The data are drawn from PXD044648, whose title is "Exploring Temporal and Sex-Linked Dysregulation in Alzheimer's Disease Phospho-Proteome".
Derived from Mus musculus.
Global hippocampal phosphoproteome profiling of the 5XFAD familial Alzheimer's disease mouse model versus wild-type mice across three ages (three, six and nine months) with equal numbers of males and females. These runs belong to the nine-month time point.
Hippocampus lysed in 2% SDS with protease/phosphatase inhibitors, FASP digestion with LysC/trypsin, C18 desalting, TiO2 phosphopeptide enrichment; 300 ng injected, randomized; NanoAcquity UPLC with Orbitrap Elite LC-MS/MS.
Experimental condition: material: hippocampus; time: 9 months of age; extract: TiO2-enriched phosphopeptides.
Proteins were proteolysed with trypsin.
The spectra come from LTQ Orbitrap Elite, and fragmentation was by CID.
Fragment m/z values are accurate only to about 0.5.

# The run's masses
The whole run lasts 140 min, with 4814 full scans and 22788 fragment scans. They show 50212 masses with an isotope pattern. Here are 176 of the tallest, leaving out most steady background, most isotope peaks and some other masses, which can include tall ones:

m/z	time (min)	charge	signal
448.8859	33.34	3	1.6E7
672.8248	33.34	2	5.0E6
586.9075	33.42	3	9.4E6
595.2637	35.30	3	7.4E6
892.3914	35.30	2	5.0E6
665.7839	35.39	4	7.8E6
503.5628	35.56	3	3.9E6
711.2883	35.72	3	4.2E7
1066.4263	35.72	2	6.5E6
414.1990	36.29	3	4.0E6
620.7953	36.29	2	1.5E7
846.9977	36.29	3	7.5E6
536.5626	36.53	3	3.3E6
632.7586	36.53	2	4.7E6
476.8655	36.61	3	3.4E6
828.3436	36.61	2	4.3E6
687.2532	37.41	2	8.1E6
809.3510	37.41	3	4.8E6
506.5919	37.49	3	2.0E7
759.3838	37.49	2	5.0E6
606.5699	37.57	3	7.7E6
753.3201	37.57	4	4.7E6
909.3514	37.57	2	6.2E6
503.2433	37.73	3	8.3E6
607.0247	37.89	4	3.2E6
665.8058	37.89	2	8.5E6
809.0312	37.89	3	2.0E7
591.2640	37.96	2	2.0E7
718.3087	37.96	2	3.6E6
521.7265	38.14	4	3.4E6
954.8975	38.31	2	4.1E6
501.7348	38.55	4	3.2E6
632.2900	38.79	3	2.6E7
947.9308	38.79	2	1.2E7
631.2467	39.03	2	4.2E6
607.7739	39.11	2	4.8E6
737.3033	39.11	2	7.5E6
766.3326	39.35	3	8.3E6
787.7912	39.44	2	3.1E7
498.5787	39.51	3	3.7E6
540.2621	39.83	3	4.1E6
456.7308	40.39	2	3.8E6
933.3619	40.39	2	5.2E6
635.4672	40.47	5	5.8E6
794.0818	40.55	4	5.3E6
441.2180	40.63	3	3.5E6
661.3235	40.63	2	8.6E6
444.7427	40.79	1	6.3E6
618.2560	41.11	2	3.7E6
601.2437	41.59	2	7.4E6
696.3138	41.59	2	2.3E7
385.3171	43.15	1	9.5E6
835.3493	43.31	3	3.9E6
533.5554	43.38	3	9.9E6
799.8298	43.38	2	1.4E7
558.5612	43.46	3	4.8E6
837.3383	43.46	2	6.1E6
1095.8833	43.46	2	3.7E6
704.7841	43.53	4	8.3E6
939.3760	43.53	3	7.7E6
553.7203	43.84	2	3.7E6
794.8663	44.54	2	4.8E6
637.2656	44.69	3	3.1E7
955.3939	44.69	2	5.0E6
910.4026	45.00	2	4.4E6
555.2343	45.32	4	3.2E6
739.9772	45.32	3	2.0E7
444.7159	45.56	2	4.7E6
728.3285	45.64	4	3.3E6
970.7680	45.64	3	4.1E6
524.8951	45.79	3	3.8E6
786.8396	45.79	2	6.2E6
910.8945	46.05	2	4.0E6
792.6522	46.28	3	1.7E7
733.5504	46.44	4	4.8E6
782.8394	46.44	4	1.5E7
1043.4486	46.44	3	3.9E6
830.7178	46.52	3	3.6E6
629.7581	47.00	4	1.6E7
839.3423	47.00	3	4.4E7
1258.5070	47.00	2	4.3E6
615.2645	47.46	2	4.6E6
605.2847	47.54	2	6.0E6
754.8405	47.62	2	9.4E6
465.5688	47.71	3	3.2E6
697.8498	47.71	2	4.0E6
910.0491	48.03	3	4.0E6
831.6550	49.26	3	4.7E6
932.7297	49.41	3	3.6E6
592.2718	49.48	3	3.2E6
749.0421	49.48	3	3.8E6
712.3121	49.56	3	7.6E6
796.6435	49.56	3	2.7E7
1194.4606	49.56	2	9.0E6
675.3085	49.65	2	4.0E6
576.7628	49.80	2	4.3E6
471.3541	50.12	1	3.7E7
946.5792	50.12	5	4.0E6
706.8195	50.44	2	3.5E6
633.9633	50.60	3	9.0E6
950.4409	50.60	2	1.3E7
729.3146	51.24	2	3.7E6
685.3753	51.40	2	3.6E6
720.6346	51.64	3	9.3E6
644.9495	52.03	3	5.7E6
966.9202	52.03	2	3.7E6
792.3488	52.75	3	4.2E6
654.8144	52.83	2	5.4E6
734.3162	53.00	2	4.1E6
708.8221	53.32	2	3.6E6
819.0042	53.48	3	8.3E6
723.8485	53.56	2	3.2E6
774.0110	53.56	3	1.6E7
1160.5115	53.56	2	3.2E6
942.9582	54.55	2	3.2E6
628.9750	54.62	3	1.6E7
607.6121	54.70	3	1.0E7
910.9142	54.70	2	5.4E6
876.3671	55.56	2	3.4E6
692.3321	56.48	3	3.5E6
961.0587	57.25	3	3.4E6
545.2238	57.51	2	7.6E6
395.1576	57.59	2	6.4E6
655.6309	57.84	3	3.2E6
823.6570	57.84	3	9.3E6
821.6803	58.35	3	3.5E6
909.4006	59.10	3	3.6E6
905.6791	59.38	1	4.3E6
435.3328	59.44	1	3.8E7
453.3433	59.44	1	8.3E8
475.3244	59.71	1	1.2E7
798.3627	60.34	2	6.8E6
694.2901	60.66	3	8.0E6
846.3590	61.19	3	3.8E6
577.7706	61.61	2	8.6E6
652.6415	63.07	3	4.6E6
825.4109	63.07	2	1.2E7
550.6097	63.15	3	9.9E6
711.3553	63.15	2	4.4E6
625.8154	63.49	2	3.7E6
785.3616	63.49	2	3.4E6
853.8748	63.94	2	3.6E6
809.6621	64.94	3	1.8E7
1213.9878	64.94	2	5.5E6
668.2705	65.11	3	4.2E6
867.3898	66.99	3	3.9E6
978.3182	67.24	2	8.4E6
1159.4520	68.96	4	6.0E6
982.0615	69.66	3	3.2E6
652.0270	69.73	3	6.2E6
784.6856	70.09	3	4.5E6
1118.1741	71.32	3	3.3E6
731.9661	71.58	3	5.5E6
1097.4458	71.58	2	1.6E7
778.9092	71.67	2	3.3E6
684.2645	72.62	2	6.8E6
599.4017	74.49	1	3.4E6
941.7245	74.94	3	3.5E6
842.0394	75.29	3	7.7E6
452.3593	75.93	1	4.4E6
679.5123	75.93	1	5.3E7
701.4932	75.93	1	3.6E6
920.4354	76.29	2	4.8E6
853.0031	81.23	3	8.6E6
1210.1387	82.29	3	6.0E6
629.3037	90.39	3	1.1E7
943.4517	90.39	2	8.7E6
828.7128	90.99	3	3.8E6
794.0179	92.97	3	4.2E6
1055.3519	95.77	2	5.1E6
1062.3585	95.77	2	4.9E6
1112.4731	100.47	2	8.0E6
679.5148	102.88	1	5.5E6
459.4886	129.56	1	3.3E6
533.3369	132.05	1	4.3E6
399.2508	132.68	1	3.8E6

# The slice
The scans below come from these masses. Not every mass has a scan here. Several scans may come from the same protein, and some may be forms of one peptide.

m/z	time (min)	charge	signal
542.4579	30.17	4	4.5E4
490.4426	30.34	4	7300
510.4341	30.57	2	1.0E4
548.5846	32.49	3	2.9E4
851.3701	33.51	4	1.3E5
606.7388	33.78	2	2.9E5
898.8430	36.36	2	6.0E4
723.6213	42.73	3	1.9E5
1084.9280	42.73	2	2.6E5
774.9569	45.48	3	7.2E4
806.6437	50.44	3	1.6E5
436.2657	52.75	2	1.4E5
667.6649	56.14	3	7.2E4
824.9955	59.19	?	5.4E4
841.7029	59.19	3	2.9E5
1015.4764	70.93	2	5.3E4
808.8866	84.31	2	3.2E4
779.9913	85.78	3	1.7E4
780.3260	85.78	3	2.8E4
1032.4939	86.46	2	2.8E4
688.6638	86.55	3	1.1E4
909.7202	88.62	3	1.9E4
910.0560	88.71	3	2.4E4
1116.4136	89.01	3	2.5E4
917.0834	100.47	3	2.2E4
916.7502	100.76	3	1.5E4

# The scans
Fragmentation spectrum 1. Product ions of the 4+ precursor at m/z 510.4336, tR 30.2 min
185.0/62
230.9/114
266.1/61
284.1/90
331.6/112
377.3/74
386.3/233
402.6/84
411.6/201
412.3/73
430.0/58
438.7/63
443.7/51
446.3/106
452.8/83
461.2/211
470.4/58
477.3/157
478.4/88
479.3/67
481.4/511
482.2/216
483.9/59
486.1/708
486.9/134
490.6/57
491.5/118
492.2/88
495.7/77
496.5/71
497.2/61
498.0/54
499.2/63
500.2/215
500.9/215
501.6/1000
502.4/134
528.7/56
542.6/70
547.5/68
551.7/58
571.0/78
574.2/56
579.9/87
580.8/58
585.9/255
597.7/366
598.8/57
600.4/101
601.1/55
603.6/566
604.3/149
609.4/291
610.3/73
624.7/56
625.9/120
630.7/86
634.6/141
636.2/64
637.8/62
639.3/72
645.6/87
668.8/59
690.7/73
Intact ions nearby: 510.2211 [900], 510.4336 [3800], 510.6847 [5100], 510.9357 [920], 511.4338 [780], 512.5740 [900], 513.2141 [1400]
Interpretation: DDS(+79.97)HSAEDSEDEKDDHK [55%] / DDSHS(+79.97)AEDSEDEKDDHK [40%]
From: Nuclear ubiquitous casein and cyclin-dependent kinase substrate 1 (Nucks1, Q80XU3)
What each peak is, assuming the first:
- 486.1: precursor-H3PO4 4+
- 603.6: y15 3+
- 609.4: y10 2+
- 585.9: b11-H3PO4 2+ or b15 3+
- 386.3: y6 2+
- 411.6: b7 2+
- 634.6: b11 2+
- 502.4: y13 3+
- 230.9: b2
- 284.1: y2
- 551.7: y9 2+

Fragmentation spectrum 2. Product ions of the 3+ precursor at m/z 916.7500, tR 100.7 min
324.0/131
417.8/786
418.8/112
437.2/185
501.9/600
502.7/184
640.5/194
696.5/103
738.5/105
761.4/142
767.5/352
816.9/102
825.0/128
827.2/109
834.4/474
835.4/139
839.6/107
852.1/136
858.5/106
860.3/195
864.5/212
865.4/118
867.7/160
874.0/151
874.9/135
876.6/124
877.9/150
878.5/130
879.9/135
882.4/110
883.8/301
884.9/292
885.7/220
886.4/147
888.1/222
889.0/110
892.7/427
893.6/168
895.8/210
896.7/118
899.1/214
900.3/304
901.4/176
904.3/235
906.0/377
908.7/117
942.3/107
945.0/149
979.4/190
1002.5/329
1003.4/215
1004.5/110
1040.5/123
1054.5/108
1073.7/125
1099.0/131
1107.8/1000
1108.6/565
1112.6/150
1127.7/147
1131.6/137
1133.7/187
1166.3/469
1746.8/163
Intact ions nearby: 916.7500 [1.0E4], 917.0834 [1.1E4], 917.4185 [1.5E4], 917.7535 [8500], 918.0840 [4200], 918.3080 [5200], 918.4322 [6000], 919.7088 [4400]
Interpretation: S(+79.97)S(+79.97)SLPGTAC(+57.02)LEQLLEPAPPPAEPAR [40%] / SS(+79.97)S(+79.97)LPGTAC(+57.02)LEQLLEPAPPPAEPAR [20%] / S(+79.97)SS(+79.97)LPGTAC(+57.02)LEQLLEPAPPPAEPAR [15%] / SS(+79.97)SLPGT(+79.97)AC(+57.02)LEQLLEPAPPPAEPAR [5%]
From: Multiple C2 and transmembrane domain-containing protein 1 (Mctp1, E9PV86), if the peptide is right
What each peak is, assuming the first:
- 1107.8: y21 2+
- 417.8: y8 2+
- 501.9: y10 2+
- 834.4: y8
- 1002.5: y10
- 883.8: precursor-H3PO4 3+
- 864.5: y16 2+
- 640.5: y6
- 437.2: b4-H3PO4
- 1746.8: b15
- 874.0: b15 2+
- 835.4: y8 isotope
- 1131.6: y11
- 324.0: b3-H3PO4
- 825.0: b15-H3PO4 2+
- 1054.5: b20-H3PO4 2+
- 696.5: b12 2+

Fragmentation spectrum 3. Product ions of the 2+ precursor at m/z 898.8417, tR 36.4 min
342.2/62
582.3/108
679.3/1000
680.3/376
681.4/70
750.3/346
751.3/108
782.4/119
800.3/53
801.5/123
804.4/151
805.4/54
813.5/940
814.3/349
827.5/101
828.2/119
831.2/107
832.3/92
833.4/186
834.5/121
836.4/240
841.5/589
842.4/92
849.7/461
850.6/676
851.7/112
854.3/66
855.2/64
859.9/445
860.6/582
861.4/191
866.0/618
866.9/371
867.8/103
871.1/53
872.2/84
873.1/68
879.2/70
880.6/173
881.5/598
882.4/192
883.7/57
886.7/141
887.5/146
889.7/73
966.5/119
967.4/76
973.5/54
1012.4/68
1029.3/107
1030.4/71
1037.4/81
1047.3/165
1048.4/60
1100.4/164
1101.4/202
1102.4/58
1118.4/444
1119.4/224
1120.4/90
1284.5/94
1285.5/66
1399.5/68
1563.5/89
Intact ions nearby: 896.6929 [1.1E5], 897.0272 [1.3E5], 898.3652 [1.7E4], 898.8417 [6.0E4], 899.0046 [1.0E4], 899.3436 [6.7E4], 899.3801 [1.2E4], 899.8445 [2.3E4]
Interpretation: GNPEDSC(+57.02)ASEAPGNS(+79.97)PK [99%]
From: Cystin-1 (Cys1, Q8R4T1)
What each peak is:
- 679.3: y6
- 813.5: y15 2+
- 849.7: precursor-H3PO4 2+
- 1118.4: b11
- 680.3: y6 isotope
- 750.3: y7
- 1119.4: b11 isotope
- 1101.4: b11-NH3
- 1047.3: b10
- 1100.4: b11-H2O
- 804.4: y15-H2O 2+
- 966.5: y9
- 751.3: y7 isotope
- 582.3: y5 or b6-H2O
- 1029.3: b10-H2O
- 831.2: b8
- 1284.5: y12
- 1037.4: y10
- 967.4: y9 isotope
- 889.7: precursor-H2O 2+
- 879.2: y8
- 1399.5: y13
- 1285.5: y12 isotope
- 1048.4: b10 isotope
- 1102.4: b11-NH3 isotope

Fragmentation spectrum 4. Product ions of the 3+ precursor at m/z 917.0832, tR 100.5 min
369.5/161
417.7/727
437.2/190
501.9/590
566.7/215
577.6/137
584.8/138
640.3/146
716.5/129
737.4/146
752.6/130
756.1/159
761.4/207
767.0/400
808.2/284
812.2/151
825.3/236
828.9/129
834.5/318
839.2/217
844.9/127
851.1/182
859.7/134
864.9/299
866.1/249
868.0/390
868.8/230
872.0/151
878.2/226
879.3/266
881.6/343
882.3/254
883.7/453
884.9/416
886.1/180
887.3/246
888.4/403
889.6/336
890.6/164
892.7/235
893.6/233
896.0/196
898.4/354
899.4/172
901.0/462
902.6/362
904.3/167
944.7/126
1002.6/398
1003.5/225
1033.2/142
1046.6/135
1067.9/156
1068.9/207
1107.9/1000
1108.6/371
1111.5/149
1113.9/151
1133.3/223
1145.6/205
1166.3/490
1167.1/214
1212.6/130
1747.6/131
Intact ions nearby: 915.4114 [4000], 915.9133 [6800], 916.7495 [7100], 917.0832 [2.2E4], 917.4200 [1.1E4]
Interpretation: S(+79.97)S(+79.97)SLPGTAC(+57.02)LEQLLEPAPPPAEPAR selected as M+1 [35%] / S(+79.97)SS(+79.97)LPGTAC(+57.02)LEQLLEPAPPPAEPAR selected as M+1 [15%] / SS(+79.97)S(+79.97)LPGTAC(+57.02)LEQLLEPAPPPAEPAR selected as M+1 [15%] / SS(+79.97)S(+79.97)LPGTAC(+57.02)LEQ(+0.98)LLEPAPPPAEPAR [10%]
From: Multiple C2 and transmembrane domain-containing protein 1 (Mctp1, E9PV86), if the peptide is right
What each peak is, assuming the first:
- 1107.9: y21 2+
- 417.7: y8 2+
- 501.9: y10 2+
- 888.4: y9-NH3
- 1002.6: y10
- 834.5: y8
- 864.9: y16 2+ or b15-H2O 2+
- 808.2: y15 2+
- 825.3: b15-H3PO4 2+
- 1003.5: y10 isotope
- 437.2: b4-H3PO4
- 369.5: y7 2+
- 640.3: y6
- 737.4: y7
- 944.7: y17 2+

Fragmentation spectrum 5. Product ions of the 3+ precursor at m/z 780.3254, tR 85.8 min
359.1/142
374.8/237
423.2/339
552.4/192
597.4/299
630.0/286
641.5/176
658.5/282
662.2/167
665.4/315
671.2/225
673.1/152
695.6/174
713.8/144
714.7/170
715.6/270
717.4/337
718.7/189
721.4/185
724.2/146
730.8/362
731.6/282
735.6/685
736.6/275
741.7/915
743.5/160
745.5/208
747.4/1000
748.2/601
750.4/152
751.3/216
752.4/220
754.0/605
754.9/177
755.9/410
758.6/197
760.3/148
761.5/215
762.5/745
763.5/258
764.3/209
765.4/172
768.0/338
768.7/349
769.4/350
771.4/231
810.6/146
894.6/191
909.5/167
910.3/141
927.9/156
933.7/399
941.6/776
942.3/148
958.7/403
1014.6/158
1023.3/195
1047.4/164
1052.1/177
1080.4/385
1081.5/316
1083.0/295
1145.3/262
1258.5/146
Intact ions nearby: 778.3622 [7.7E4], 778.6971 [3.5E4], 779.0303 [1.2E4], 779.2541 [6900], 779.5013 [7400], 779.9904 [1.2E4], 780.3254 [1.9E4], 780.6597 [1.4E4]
Interpretation: S(+79.97)MSAPSDLEM(+15.99)IGNEDLEFTR selected as M+1 [45%] / SMS(+79.97)APSDLEM(+15.99)IGNEDLEFTR selected as M+1 [40%] / SMSAPS(+79.97)DLEM(+15.99)IGNEDLEFTR selected as M+1 [10%]
From: HECT domain E3 ubiquitin protein ligase 4 (Hectd4, E9Q2E4)
What each peak is, assuming the first:
- 747.4: precursor-H3PO4 3+
- 941.6: y16 2+
- 735.6: y12 2+
- 958.7: b17 2+
- 1080.4: y9
- 730.8: b14-H3PO4 2+
- 423.2: y3
- 1081.5: y9 isotope
- 665.4: y5
- 597.4: y10 2+
- 630.0: b11 2+
- 658.5: b12 2+
- 715.6: b13 2+
- 1145.3: b10
- 671.2: y11 2+
- 1023.3: y8 or b18-H2O 2+
- 552.4: y4
- 909.5: y7 or b17-H3PO4 2+
- 1047.4: b10-H3PO4
- 1258.5: b11
- 359.1: b4-H3PO4

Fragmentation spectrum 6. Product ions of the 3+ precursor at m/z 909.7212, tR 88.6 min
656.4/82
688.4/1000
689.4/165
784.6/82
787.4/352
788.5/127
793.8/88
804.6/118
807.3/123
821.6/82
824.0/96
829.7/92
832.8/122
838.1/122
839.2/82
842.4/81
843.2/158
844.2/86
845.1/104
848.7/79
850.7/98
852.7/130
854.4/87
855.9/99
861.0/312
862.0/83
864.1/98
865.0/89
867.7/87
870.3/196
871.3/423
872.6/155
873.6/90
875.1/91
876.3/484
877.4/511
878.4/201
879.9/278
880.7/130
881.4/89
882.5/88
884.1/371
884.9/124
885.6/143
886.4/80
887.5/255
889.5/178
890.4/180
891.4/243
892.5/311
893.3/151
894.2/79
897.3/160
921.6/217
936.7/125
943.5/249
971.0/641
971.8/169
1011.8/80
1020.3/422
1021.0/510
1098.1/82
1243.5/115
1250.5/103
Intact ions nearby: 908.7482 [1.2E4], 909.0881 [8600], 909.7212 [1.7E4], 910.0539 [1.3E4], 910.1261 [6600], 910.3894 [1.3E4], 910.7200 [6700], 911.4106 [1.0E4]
Interpretation: ISDS(+79.97)DIS(+79.97)DYEVDDGIGVVPPVGYR [25%] / IS(+79.97)DSDIS(+79.97)DYEVDDGIGVVPPVGYR [25%] / IS(+79.97)DS(+79.97)DISDYEVDDGIGVVPPVGYR [20%] / ISDS(+79.97)DISDY(+79.97)EVDDGIGVVPPVGYR [5%]
From: Regulating synaptic membrane exocytosis protein 1 (Rims1, Q99NE5), if the peptide is right
What each peak is, assuming the first:
- 688.4: y6
- 971.0: b17 2+
- 877.4: precursor-H3PO4 3+
- 1020.3: b18 2+ or b19-H3PO4 2+
- 884.1: b15-H2O 2+
- 787.4: y7
- 943.5: y9
- 921.6: b16 2+
- 689.4: y6 isotope
- 788.5: y7 isotope

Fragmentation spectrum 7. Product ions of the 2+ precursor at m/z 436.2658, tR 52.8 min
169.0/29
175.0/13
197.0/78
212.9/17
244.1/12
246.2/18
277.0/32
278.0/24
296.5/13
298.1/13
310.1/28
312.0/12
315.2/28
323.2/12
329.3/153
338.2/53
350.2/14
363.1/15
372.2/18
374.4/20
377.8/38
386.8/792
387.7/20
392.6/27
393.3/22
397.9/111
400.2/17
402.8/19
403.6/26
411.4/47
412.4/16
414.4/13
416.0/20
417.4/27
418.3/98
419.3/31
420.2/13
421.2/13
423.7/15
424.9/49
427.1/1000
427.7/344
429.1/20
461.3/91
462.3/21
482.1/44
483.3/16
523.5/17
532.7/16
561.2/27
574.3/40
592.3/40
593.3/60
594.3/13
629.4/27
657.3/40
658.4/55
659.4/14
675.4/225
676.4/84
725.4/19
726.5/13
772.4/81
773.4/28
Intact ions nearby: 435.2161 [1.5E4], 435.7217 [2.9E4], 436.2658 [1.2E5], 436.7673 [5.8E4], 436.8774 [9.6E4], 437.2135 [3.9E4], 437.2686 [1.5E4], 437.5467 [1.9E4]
Interpretation: VPTISINK [99%]
From: Adenylyl cyclase-associated protein 2 (Cap2, Q9CYT6) (or a close relative)
What each peak is:
- 427.1: precursor-H2O 2+
- 386.8: y7 2+
- 675.4: y6
- 329.3: y6-H2O 2+
- 461.3: y4
- 676.4: y6 isotope
- 772.4: y7
- 197.0: b2
- 593.3: b6-H2O
- 658.4: y6-NH3
- 338.2: y6 2+
- 411.4: b4
- 574.3: y5
- 657.3: y6-H2O
- 169.0: a2
- 773.4: y7 isotope
- 393.3: b4-H2O
- 462.3: y4 isotope
- 412.4: b4 isotope
- 659.4: y6-NH3 isotope
- 594.3: b6-H2O isotope

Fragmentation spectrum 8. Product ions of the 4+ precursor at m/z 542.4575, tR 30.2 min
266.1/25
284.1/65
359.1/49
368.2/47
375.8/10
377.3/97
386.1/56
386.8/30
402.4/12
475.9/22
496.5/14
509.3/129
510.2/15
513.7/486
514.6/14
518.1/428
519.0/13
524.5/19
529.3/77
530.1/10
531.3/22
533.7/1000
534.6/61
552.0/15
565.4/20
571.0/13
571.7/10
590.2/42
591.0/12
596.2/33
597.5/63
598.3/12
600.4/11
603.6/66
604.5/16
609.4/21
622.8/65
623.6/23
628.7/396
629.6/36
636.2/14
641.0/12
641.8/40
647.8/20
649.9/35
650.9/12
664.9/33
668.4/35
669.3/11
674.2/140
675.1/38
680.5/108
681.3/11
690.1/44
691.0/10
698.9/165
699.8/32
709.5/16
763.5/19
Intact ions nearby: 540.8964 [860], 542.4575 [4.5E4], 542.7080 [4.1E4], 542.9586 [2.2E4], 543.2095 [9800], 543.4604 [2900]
Interpretation: KDDS(+79.97)HSAEDSEDEKDDHK [50%] / KDDSHS(+79.97)AEDSEDEKDDHK [35%] / KDDSHSAEDS(+79.97)EDEKDDHK [10%]
From: Nuclear ubiquitous casein and cyclin-dependent kinase substrate 1 (Nucks1, Q80XU3)
What each peak is, assuming the first:
- 518.1: precursor-H3PO4 4+
- 628.7: b16 3+
- 698.9: b12 2+
- 509.3: b13 3+
- 680.5: y17 3+
- 377.3: y6-H2O 2+
- 284.1: y2
- 359.1: b3
- 649.9: b12-H3PO4 2+
- 266.1: y2-H2O

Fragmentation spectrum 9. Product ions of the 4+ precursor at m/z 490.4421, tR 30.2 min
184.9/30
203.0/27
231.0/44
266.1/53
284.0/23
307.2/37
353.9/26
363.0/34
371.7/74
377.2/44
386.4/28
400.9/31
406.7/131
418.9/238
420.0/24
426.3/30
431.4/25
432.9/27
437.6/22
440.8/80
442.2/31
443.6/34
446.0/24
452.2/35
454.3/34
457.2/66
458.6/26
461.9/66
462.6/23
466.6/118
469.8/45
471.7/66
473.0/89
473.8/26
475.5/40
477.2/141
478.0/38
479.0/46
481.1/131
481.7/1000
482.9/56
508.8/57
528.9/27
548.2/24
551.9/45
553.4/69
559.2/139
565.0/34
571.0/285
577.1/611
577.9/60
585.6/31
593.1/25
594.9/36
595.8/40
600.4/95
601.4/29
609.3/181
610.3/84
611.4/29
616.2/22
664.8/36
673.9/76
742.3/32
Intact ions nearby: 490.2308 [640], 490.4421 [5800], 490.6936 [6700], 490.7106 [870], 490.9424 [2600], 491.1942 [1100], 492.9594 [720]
Interpretation: DDSHSAEDSEDEKDDHK [99%]
From: Nuclear ubiquitous casein and cyclin-dependent kinase substrate 1 (Nucks1, Q80XU3)
What each peak is:
- 577.1: y15 3+
- 609.3: y10 2+
- 406.7: y10 3+
- 600.4: y10-H2O 2+
- 473.0: b9 2+
- 231.0: b2
- 742.3: b7

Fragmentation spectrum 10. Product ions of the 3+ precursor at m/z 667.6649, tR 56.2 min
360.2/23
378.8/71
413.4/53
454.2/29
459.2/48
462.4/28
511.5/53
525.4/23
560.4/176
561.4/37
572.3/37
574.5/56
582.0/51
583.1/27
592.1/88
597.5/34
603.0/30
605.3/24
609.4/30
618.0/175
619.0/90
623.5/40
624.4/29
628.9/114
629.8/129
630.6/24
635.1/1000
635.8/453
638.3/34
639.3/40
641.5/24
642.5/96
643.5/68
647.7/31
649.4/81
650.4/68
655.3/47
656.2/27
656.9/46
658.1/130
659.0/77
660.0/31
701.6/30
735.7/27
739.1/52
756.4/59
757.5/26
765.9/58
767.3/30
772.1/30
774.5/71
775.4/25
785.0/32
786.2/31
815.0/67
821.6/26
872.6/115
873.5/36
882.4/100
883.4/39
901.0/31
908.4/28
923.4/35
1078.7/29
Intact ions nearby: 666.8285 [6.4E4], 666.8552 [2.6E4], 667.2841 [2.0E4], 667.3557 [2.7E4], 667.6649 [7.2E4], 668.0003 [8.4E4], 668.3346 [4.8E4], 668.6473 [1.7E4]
Interpretation: KEPVANQDPVS(+79.97)PSLVQGR [99%]
From: Muscarinic acetylcholine receptor M2 (Chrm2, Q9ERZ4)
What each peak is:
- 635.1: precursor-H3PO4 3+
- 560.4: y10 2+
- 618.0: y11 2+
- 872.6: y16 2+
- 882.4: b8
- 756.4: y7
- 574.5: b11-H3PO4 2+
- 459.2: y4
- 639.3: b6
- 883.4: b8 isotope
- 572.3: y5
- 923.4: y8
- 767.3: b7
- 454.2: b4
- 757.5: y7 isotope
- 360.2: y3
- 525.4: b5

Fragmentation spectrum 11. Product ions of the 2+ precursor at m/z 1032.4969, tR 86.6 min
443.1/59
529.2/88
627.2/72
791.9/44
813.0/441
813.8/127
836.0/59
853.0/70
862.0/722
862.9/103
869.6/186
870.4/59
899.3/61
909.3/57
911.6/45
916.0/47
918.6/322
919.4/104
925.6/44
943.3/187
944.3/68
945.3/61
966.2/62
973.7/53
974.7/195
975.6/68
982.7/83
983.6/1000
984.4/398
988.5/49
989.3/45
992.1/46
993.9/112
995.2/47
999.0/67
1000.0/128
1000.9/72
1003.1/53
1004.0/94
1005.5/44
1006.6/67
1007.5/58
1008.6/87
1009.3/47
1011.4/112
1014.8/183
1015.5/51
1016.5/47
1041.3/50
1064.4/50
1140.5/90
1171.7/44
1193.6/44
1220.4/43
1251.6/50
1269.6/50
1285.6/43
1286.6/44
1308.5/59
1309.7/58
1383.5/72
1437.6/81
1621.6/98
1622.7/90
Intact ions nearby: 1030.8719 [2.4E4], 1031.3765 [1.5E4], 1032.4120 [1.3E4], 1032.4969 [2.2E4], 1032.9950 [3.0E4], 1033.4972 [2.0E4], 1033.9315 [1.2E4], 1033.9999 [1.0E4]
Interpretation: VELPLEDQVGDLEALS(+79.97)EK [99%]
From: A-kinase anchor protein 12 (Akap12, Q9WTQ5)
What each peak is:
- 983.6: precursor-H3PO4 2+
- 862.0: y15 2+
- 813.0: y15-H3PO4 2+ or y14 2+
- 918.6: y16 2+
- 943.3: y9-H3PO4
- 869.6: y16-H3PO4 2+ or y7
- 1621.6: b15
- 1622.7: b15 isotope
- 1140.5: y10
- 529.2: y5-H3PO4
- 982.7: y17 2+
- 1437.6: b13
- 1383.5: y12
- 627.2: y5
- 944.3: y9-H3PO4 isotope
- 966.2: y8-H2O
- 443.1: y3
- 1308.5: b12
- 1041.3: y9
- 1005.5: b9-H2O
- 1285.6: y12-H3PO4

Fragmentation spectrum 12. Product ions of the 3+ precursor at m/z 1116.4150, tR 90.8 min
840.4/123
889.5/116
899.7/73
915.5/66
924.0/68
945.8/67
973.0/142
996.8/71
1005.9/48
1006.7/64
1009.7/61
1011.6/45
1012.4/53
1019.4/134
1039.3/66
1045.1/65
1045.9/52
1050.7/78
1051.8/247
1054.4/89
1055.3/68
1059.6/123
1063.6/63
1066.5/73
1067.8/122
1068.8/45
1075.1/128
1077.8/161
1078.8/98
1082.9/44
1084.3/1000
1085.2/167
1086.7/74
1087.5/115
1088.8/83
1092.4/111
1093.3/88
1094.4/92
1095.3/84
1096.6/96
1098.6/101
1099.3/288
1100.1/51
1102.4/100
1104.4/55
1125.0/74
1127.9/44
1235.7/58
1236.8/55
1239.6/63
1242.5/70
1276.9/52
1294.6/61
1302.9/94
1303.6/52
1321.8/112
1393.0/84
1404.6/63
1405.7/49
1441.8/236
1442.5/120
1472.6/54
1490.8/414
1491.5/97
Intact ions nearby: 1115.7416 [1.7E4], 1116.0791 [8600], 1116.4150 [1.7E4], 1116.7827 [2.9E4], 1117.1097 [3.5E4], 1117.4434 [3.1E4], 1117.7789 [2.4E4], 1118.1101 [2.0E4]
Interpretation: no reliable match

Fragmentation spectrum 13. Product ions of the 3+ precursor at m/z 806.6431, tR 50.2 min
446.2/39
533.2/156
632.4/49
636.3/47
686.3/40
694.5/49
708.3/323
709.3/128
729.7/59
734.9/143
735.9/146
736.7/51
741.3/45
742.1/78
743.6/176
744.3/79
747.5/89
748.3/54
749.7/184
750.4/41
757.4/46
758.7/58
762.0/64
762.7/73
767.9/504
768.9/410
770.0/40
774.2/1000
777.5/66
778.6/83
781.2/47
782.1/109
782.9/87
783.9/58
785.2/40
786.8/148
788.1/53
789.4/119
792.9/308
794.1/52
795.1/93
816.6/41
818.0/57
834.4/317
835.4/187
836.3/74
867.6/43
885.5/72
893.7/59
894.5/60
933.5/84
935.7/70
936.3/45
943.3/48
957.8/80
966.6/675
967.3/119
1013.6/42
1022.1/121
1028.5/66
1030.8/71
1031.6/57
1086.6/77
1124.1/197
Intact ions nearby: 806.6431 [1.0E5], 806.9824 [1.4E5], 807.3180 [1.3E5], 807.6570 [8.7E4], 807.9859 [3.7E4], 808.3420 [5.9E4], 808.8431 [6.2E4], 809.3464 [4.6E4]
Interpretation: SC(+57.02)DNAS(+79.97)AKSS(+79.97)DSDVSDVSAISR [20%] / SC(+57.02)DNAS(+79.97)AKSSDS(+79.97)DVSDVSAISR [15%] / S(+79.97)C(+57.02)DNASAKSS(+79.97)DSDVSDVSAISR [15%] / S(+79.97)C(+57.02)DNASAKSSDS(+79.97)DVSDVSAISR [15%]
From: Regulating synaptic membrane exocytosis protein 1 (Rims1, Q99NE5), if the peptide is right
What each peak is, assuming the first:
- 774.2: precursor-H3PO4 3+
- 767.9: y15-H3PO4 2+
- 834.4: y8
- 792.9: b14 2+
- 835.4: y8 isotope
- 533.2: y5
- 747.5: y7
- 933.5: y9
- 1028.5: y19 2+
- 894.5: b17-H3PO4 2+
- 748.3: y7 isotope
- 632.4: y6
- 943.3: b17 2+
- 446.2: y4

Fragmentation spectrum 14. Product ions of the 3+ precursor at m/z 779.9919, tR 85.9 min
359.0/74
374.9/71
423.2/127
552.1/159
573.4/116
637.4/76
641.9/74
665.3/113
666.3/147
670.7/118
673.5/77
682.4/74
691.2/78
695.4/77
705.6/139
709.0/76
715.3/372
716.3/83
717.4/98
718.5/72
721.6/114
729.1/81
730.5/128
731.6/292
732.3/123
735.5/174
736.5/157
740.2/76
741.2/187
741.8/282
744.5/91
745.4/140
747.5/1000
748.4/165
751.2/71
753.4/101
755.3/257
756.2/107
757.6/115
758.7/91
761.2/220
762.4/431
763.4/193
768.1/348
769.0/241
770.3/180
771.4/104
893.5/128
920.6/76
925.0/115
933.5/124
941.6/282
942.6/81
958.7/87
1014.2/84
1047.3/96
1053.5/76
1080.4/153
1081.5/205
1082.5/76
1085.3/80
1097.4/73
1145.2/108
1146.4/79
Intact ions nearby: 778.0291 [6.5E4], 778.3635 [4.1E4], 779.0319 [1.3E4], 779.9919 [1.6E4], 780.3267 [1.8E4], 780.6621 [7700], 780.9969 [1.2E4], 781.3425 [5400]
Interpretation: S(+79.97)MSAPSDLEM(+15.99)IGNEDLEFTR [85%]
From: HECT domain E3 ubiquitin protein ligase 4 (Hectd4, E9Q2E4)
What each peak is:
- 747.5: precursor-H3PO4 3+
- 762.4: y6-H2O
- 715.3: b13 2+
- 941.6: y16 2+
- 763.4: y6-H2O isotope
- 735.5: y12 2+
- 552.1: y4
- 1080.4: y9
- 666.3: b13-H3PO4 2+
- 423.2: y3
- 670.7: y11 2+
- 573.4: b10 2+
- 665.3: y5
- 1145.2: b10
- 1047.3: b10-H3PO4
- 1146.4: b10 isotope
- 359.0: b4-H3PO4

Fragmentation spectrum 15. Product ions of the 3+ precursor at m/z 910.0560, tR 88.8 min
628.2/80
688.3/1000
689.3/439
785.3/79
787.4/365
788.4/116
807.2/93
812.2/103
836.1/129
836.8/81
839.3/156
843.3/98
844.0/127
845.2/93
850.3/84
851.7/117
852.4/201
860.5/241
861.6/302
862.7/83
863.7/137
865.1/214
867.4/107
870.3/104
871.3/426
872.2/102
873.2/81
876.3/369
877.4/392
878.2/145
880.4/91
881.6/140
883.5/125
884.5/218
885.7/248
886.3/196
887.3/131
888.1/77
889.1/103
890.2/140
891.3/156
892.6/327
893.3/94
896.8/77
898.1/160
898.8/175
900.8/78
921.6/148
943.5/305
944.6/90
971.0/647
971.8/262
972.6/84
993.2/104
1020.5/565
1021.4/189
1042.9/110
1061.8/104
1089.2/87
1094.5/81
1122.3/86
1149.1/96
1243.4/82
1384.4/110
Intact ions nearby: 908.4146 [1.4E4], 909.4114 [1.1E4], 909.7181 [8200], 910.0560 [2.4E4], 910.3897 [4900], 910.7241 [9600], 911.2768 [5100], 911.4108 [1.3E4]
Interpretation: IS(+79.97)DS(+79.97)DISDYEVDDGIGVVPPVGYR selected as M+1 [30%] / ISDS(+79.97)DIS(+79.97)DYEVDDGIGVVPPVGYR selected as M+1 [20%] / IS(+79.97)DSDIS(+79.97)DYEVDDGIGVVPPVGYR selected as M+1 [20%] / ISDS(+79.97)DISDY(+79.97)EVDDGIGVVPPVGYR selected as M+1 [5%]
From: Regulating synaptic membrane exocytosis protein 1 (Rims1, Q99NE5), if the peptide is right
What each peak is, assuming the first:
- 688.3: y6
- 971.0: b17 2+
- 1020.5: b18 2+
- 689.3: y6 isotope
- 877.4: precursor-H3PO4 3+
- 787.4: y7
- 892.6: b15 2+
- 943.5: y9
- 844.0: b15-H3PO4 2+
- 788.4: y7 isotope
- 1384.4: b11
- 993.2: b8
- 944.6: y9 isotope

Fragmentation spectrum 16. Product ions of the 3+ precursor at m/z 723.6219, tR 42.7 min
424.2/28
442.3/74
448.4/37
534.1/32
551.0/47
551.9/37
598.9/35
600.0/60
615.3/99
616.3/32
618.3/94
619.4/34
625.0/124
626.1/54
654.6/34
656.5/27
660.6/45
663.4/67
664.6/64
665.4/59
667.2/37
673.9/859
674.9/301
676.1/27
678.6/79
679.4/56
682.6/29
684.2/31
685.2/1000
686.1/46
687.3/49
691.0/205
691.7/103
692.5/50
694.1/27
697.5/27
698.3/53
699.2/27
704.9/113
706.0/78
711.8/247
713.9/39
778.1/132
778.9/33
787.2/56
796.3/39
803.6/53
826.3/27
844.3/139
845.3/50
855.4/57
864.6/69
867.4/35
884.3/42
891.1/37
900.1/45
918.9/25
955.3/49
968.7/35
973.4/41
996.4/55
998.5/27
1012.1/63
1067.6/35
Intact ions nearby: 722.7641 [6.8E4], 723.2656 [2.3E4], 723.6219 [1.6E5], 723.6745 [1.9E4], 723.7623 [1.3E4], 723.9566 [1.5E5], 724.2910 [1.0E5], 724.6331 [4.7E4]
Interpretation: GPSEAPQEAEAEEGATS(+79.97)DGEK [95%] / GPSEAPQEAEAEEGAT(+79.97)SDGEK [5%]
From: A-kinase anchor protein 12 (Akap12, Q9WTQ5)
What each peak is, assuming the first:
- 691.0: precursor-H3PO4 3+
- 844.3: y8
- 778.1: b16 2+
- 691.7: b14 2+
- 615.3: y5
- 618.3: y6-H3PO4
- 442.3: b5
- 787.2: y7
- 996.4: b10
- 845.3: y8 isotope
- 973.4: y9
- 796.3: b8
- 448.4: y4
- 867.4: b9
- 1067.6: b11
- 619.4: y6-H3PO4 isotope
- 616.3: y5 isotope

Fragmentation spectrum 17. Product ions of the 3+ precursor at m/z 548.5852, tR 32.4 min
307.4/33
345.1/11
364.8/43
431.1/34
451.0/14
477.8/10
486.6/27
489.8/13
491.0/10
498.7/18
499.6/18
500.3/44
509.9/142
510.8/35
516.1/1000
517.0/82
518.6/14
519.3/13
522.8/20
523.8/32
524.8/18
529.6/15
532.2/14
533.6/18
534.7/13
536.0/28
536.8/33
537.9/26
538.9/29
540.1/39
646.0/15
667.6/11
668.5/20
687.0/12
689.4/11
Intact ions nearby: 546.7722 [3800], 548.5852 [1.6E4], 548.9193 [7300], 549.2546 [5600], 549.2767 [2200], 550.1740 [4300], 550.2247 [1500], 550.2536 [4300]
Interpretation: S(+79.97)VSPHRGDDQGRPR [55%] / SVS(+79.97)PHRGDDQGRPR [45%]
From: Regulating synaptic membrane exocytosis protein 1 (Rims1, Q99NE5)
What each peak is, assuming the first:
- 516.1: precursor-H3PO4 3+
- 364.8: y6 2+
- 307.4: y5 2+

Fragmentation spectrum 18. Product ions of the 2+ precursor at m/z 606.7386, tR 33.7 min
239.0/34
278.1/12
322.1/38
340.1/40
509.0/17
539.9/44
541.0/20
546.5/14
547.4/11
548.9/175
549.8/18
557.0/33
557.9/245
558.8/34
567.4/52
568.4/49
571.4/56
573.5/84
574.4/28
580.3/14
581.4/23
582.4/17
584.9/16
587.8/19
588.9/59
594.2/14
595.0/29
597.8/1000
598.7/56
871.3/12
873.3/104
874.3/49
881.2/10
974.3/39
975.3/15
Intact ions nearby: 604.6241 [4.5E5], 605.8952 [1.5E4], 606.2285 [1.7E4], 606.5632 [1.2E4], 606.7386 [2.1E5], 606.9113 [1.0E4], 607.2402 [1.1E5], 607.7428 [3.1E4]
Interpretation: THTPS(+79.97)PTS(+79.97)PK [70%] / THTPSPT(+79.97)S(+79.97)PK [10%] / THTPS(+79.97)PT(+79.97)SPK [5%]
From: Adenylyl cyclase-associated protein 2 (Cap2, Q9CYT6)
What each peak is, assuming the first:
- 597.8: precursor-H2O 2+
- 557.9: precursor-H3PO4 2+
- 873.3: y7
- 874.3: y7 isotope
- 340.1: b3
- 974.3: y8
- 322.1: b3-H2O
- 239.0: b2
- 975.3: y8 isotope
- 871.3: b8-H3PO4

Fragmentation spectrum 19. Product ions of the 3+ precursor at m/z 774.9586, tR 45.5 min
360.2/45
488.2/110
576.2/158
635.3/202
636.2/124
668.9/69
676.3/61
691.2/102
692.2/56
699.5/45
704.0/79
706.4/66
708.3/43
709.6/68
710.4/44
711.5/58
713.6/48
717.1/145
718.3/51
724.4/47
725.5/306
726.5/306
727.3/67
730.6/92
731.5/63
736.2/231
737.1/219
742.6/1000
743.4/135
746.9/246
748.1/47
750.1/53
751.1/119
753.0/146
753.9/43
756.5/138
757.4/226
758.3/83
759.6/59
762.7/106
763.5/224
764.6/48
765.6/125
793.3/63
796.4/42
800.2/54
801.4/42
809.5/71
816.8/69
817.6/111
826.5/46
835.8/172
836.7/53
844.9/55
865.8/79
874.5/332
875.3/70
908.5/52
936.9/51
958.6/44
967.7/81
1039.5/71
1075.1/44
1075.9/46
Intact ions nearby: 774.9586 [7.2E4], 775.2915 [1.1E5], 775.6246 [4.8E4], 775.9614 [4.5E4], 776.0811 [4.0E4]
Interpretation: AC(+57.02)SAGEDPNGS(+79.97)DSSDSAFQNAR [40%] / AC(+57.02)SAGEDPNGSDS(+79.97)SDSAFQNAR [30%] / AC(+57.02)SAGEDPNGSDSS(+79.97)DSAFQNAR [20%]
From: Prickle-like protein 2 (Prickle2, Q80Y24)
What each peak is, assuming the first:
- 742.6: precursor-H3PO4 3+
- 874.5: y16 2+
- 635.3: y5
- 835.8: b17-H2O 2+
- 576.2: b6
- 717.1: b15-H3PO4 2+
- 765.6: b15 2+
- 488.2: y4
- 691.2: b7
- 967.7: y18 2+
- 1039.5: b20 2+
- 816.8: y15 2+
- 706.4: y6
- 793.3: y7
- 711.5: y13 2+
- 692.2: b7 isotope
- 844.9: b17 2+
- 908.5: y8
- 360.2: y3
- 708.3: b14 2+

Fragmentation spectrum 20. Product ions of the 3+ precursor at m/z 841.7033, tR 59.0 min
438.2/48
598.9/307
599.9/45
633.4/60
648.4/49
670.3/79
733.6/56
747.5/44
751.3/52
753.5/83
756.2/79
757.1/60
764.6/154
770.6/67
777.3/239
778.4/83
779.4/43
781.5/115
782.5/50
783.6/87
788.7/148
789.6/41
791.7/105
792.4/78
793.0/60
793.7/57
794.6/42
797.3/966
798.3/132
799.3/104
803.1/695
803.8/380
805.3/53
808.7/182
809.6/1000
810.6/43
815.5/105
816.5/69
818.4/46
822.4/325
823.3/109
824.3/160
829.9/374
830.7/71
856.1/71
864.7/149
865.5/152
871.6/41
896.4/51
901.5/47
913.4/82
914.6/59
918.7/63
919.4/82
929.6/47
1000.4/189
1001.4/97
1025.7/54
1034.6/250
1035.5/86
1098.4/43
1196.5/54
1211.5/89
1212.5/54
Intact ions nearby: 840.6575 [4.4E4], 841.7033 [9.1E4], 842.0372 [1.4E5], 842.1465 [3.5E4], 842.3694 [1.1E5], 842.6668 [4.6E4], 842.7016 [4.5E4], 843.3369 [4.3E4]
Interpretation: EPTKPLES(+79.97)PTS(+79.97)PVSNETTSSFK [80%] / EPTKPLESPT(+79.97)S(+79.97)PVSNETTSSFK [10%]
From: A-kinase anchor protein 12 (Akap12, Q9WTQ5)
What each peak is, assuming the first:
- 797.3: b14-H2O 2+ or b14-NH3 2+
- 598.9: y11 2+
- 1034.6: y18 2+
- 777.3: b7-H2O
- 1000.4: y9
- 781.5: y14 2+
- 1001.4: y9 isotope
- 753.5: b13-H2O 2+
- 778.4: b7-H2O isotope
- 913.4: y8
- 670.3: y6
- 633.4: y12-H3PO4 2+
- 914.6: y8 isotope
- 1196.5: y11
- 896.4: y8-NH3
- 648.4: b6-H2O
- 438.2: b4-H2O
- 1098.4: y19 2+

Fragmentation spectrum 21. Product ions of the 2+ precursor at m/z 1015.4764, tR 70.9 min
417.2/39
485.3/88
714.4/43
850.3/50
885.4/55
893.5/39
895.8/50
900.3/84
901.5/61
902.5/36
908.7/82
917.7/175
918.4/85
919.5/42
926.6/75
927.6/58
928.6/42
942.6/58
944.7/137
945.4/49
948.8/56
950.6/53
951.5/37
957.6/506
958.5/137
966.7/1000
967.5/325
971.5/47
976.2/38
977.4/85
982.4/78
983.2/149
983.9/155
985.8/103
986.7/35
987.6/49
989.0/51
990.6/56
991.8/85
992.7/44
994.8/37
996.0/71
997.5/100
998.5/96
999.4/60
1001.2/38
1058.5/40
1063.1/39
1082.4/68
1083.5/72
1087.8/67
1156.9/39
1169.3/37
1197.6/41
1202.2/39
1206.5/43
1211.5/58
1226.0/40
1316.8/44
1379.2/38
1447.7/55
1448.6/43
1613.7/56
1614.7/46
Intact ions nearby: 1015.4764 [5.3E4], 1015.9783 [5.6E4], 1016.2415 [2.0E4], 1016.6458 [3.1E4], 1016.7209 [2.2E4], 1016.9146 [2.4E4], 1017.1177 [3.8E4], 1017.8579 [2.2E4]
Interpretation: MERPSISVIS(+79.97)PTS(+79.97)PGALK [85%] / MERPSISVIS(+79.97)PT(+79.97)SPGALK [5%] / MERPSISVISPT(+79.97)S(+79.97)PGALK [5%]
From: Regulating synaptic membrane exocytosis protein 1 (Rims1, Q99NE5)
What each peak is, assuming the first:
- 966.7: precursor-H3PO4 2+
- 485.3: y5
- 900.3: b8
- 1082.4: b10-H3PO4
- 901.5: b8 isotope
- 1211.5: y11-H2O
- 1613.7: y15
- 1447.7: b13-H3PO4
- 885.4: y16 2+
- 850.3: y8
- 714.4: b6
- 1448.6: b13-H3PO4 isotope
- 417.2: b3
- 893.5: b17-H3PO4 2+

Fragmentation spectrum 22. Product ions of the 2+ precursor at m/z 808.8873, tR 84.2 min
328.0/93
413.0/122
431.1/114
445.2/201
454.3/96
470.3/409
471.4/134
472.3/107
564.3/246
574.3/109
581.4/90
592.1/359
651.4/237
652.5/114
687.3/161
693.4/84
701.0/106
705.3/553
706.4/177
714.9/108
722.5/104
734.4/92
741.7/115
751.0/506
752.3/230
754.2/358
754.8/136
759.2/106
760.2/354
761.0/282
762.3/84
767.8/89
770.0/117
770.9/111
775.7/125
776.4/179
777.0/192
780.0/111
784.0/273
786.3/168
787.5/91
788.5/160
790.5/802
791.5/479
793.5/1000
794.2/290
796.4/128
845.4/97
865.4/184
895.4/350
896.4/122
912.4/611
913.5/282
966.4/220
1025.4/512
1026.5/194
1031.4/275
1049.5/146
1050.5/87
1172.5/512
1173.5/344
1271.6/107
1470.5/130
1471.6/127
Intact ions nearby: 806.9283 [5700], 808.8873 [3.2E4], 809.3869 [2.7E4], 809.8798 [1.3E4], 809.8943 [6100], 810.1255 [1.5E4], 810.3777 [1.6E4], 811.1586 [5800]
Interpretation: DTEVFIC(+57.02)TT(+79.97)PLLK [98%]
From: 5'(3')-deoxyribonucleotidase, cytosolic type (Nt5c, Q9JM14)
What each peak is:
- 912.4: y7
- 705.3: b6
- 1172.5: y9
- 1025.4: y8
- 470.3: y4
- 592.1: b5
- 760.2: precursor-H3PO4 2+
- 895.4: y7-NH3
- 1173.5: y9 isotope
- 913.5: y7 isotope
- 564.3: a5
- 651.4: y5
- 752.3: y6
- 966.4: b8
- 445.2: b4
- 1026.5: y8 isotope
- 865.4: b7
- 706.4: b6 isotope
- 687.3: b6-H2O
- 1049.5: b9-H3PO4
- 471.4: y4 isotope
- 1470.5: b12
- 1471.6: b12 isotope
- 896.4: y7-NH3 isotope
- 652.5: y5 isotope
- 574.3: b5-H2O
- 1271.6: y10
- 701.0: y11 2+
- 328.0: b3-H2O
- 1050.5: b9-H3PO4 isotope

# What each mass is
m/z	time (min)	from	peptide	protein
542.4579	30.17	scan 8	KDDS(+79.97)HSAEDSEDEKDDHK (site uncertain)	Nucks1
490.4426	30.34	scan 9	DDSHSAEDSEDEKDDHK	Nucks1
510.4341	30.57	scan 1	DDS(+79.97)HSAEDSEDEKDDHK (site uncertain)	Nucks1
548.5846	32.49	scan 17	S(+79.97)VSPHRGDDQGRPR (site uncertain)	Rims1
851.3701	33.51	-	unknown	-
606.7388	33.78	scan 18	THTPS(+79.97)PTS(+79.97)PK (site uncertain)	Cap2
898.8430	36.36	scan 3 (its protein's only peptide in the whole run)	GNPEDSC(+57.02)ASEAPGNS(+79.97)PK	Cys1 (rests on one peptide)
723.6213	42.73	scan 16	GPSEAPQEAEAEEGATS(+79.97)DGEK (site uncertain)	Akap12
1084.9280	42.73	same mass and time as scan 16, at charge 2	GPSEAPQEAEAEEGATS(+79.97)DGEK (site uncertain)	Akap12
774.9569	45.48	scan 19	AC(+57.02)SAGEDPNGS(+79.97)DSSDSAFQNAR (site uncertain)	Prickle2
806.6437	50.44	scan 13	SC(+57.02)DNAS(+79.97)AKSS(+79.97)DSDVSDVSAISR (only a guess)	Rims1, if the peptide is right
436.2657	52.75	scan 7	VPTISINK	Cap2 (or a close relative)
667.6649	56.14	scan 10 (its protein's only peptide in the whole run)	KEPVANQDPVS(+79.97)PSLVQGR	Chrm2 (rests on one peptide)
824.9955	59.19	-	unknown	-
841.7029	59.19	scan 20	EPTKPLES(+79.97)PTS(+79.97)PVSNETTSSFK (site uncertain)	Akap12
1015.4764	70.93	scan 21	MERPSISVIS(+79.97)PTS(+79.97)PGALK (site uncertain)	Rims1
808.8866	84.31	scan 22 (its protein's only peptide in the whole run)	DTEVFIC(+57.02)TT(+79.97)PLLK	Nt5c (rests on one peptide)
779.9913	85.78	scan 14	S(+79.97)MSAPSDLEM(+15.99)IGNEDLEFTR	Hectd4
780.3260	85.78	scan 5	S(+79.97)MSAPSDLEM(+15.99)IGNEDLEFTR selected as M+1 (site uncertain)	Hectd4
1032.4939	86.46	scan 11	VELPLEDQVGDLEALS(+79.97)EK	Akap12
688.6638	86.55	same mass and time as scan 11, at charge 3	VELPLEDQVGDLEALS(+79.97)EK	Akap12
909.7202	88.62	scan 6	ISDS(+79.97)DIS(+79.97)DYEVDDGIGVVPPVGYR (only a guess)	Rims1, if the peptide is right
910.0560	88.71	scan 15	IS(+79.97)DS(+79.97)DISDYEVDDGIGVVPPVGYR selected as M+1 (only a guess)	Rims1, if the peptide is right
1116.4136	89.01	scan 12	unknown	-
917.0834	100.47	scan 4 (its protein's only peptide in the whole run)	S(+79.97)S(+79.97)SLPGTAC(+57.02)LEQLLEPAPPPAEPAR selected as M+1 (only a guess)	Mctp1, if the peptide is right (rests on one peptide)
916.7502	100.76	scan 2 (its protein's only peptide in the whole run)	S(+79.97)S(+79.97)SLPGTAC(+57.02)LEQLLEPAPPPAEPAR (only a guess)	Mctp1, if the peptide is right (rests on one peptide)

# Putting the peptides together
- Scans 1, 8 and 9: 2 peptides of Nuclear ubiquitous casein and cyclin-dependent kinase substrate 1 (Nucks1, Q80XU3). These scans cover residues 70-87 of its 234 residues.
- Scans 7 and 18: 2 peptides of Adenylyl cyclase-associated protein 2 (Cap2, Q9CYT6). These scans cover residues 304-313 and 407-414 of its 476 residues. 1 of the peptides could also come from a close relative.
- Scans 11, 16 and 20: 3 peptides of A-kinase anchor protein 12 (Akap12, Q9WTQ5). These scans cover residues 263-284, 356-373 and 568-588 of its 1684 residues.
- Scans 17 and 21: 2 peptides of Regulating synaptic membrane exocytosis protein 1 (Rims1, Q99NE5). These scans cover residues 554-571 and 788-801 of its 1463 residues. Scans 6, 13 and 15 may belong here too.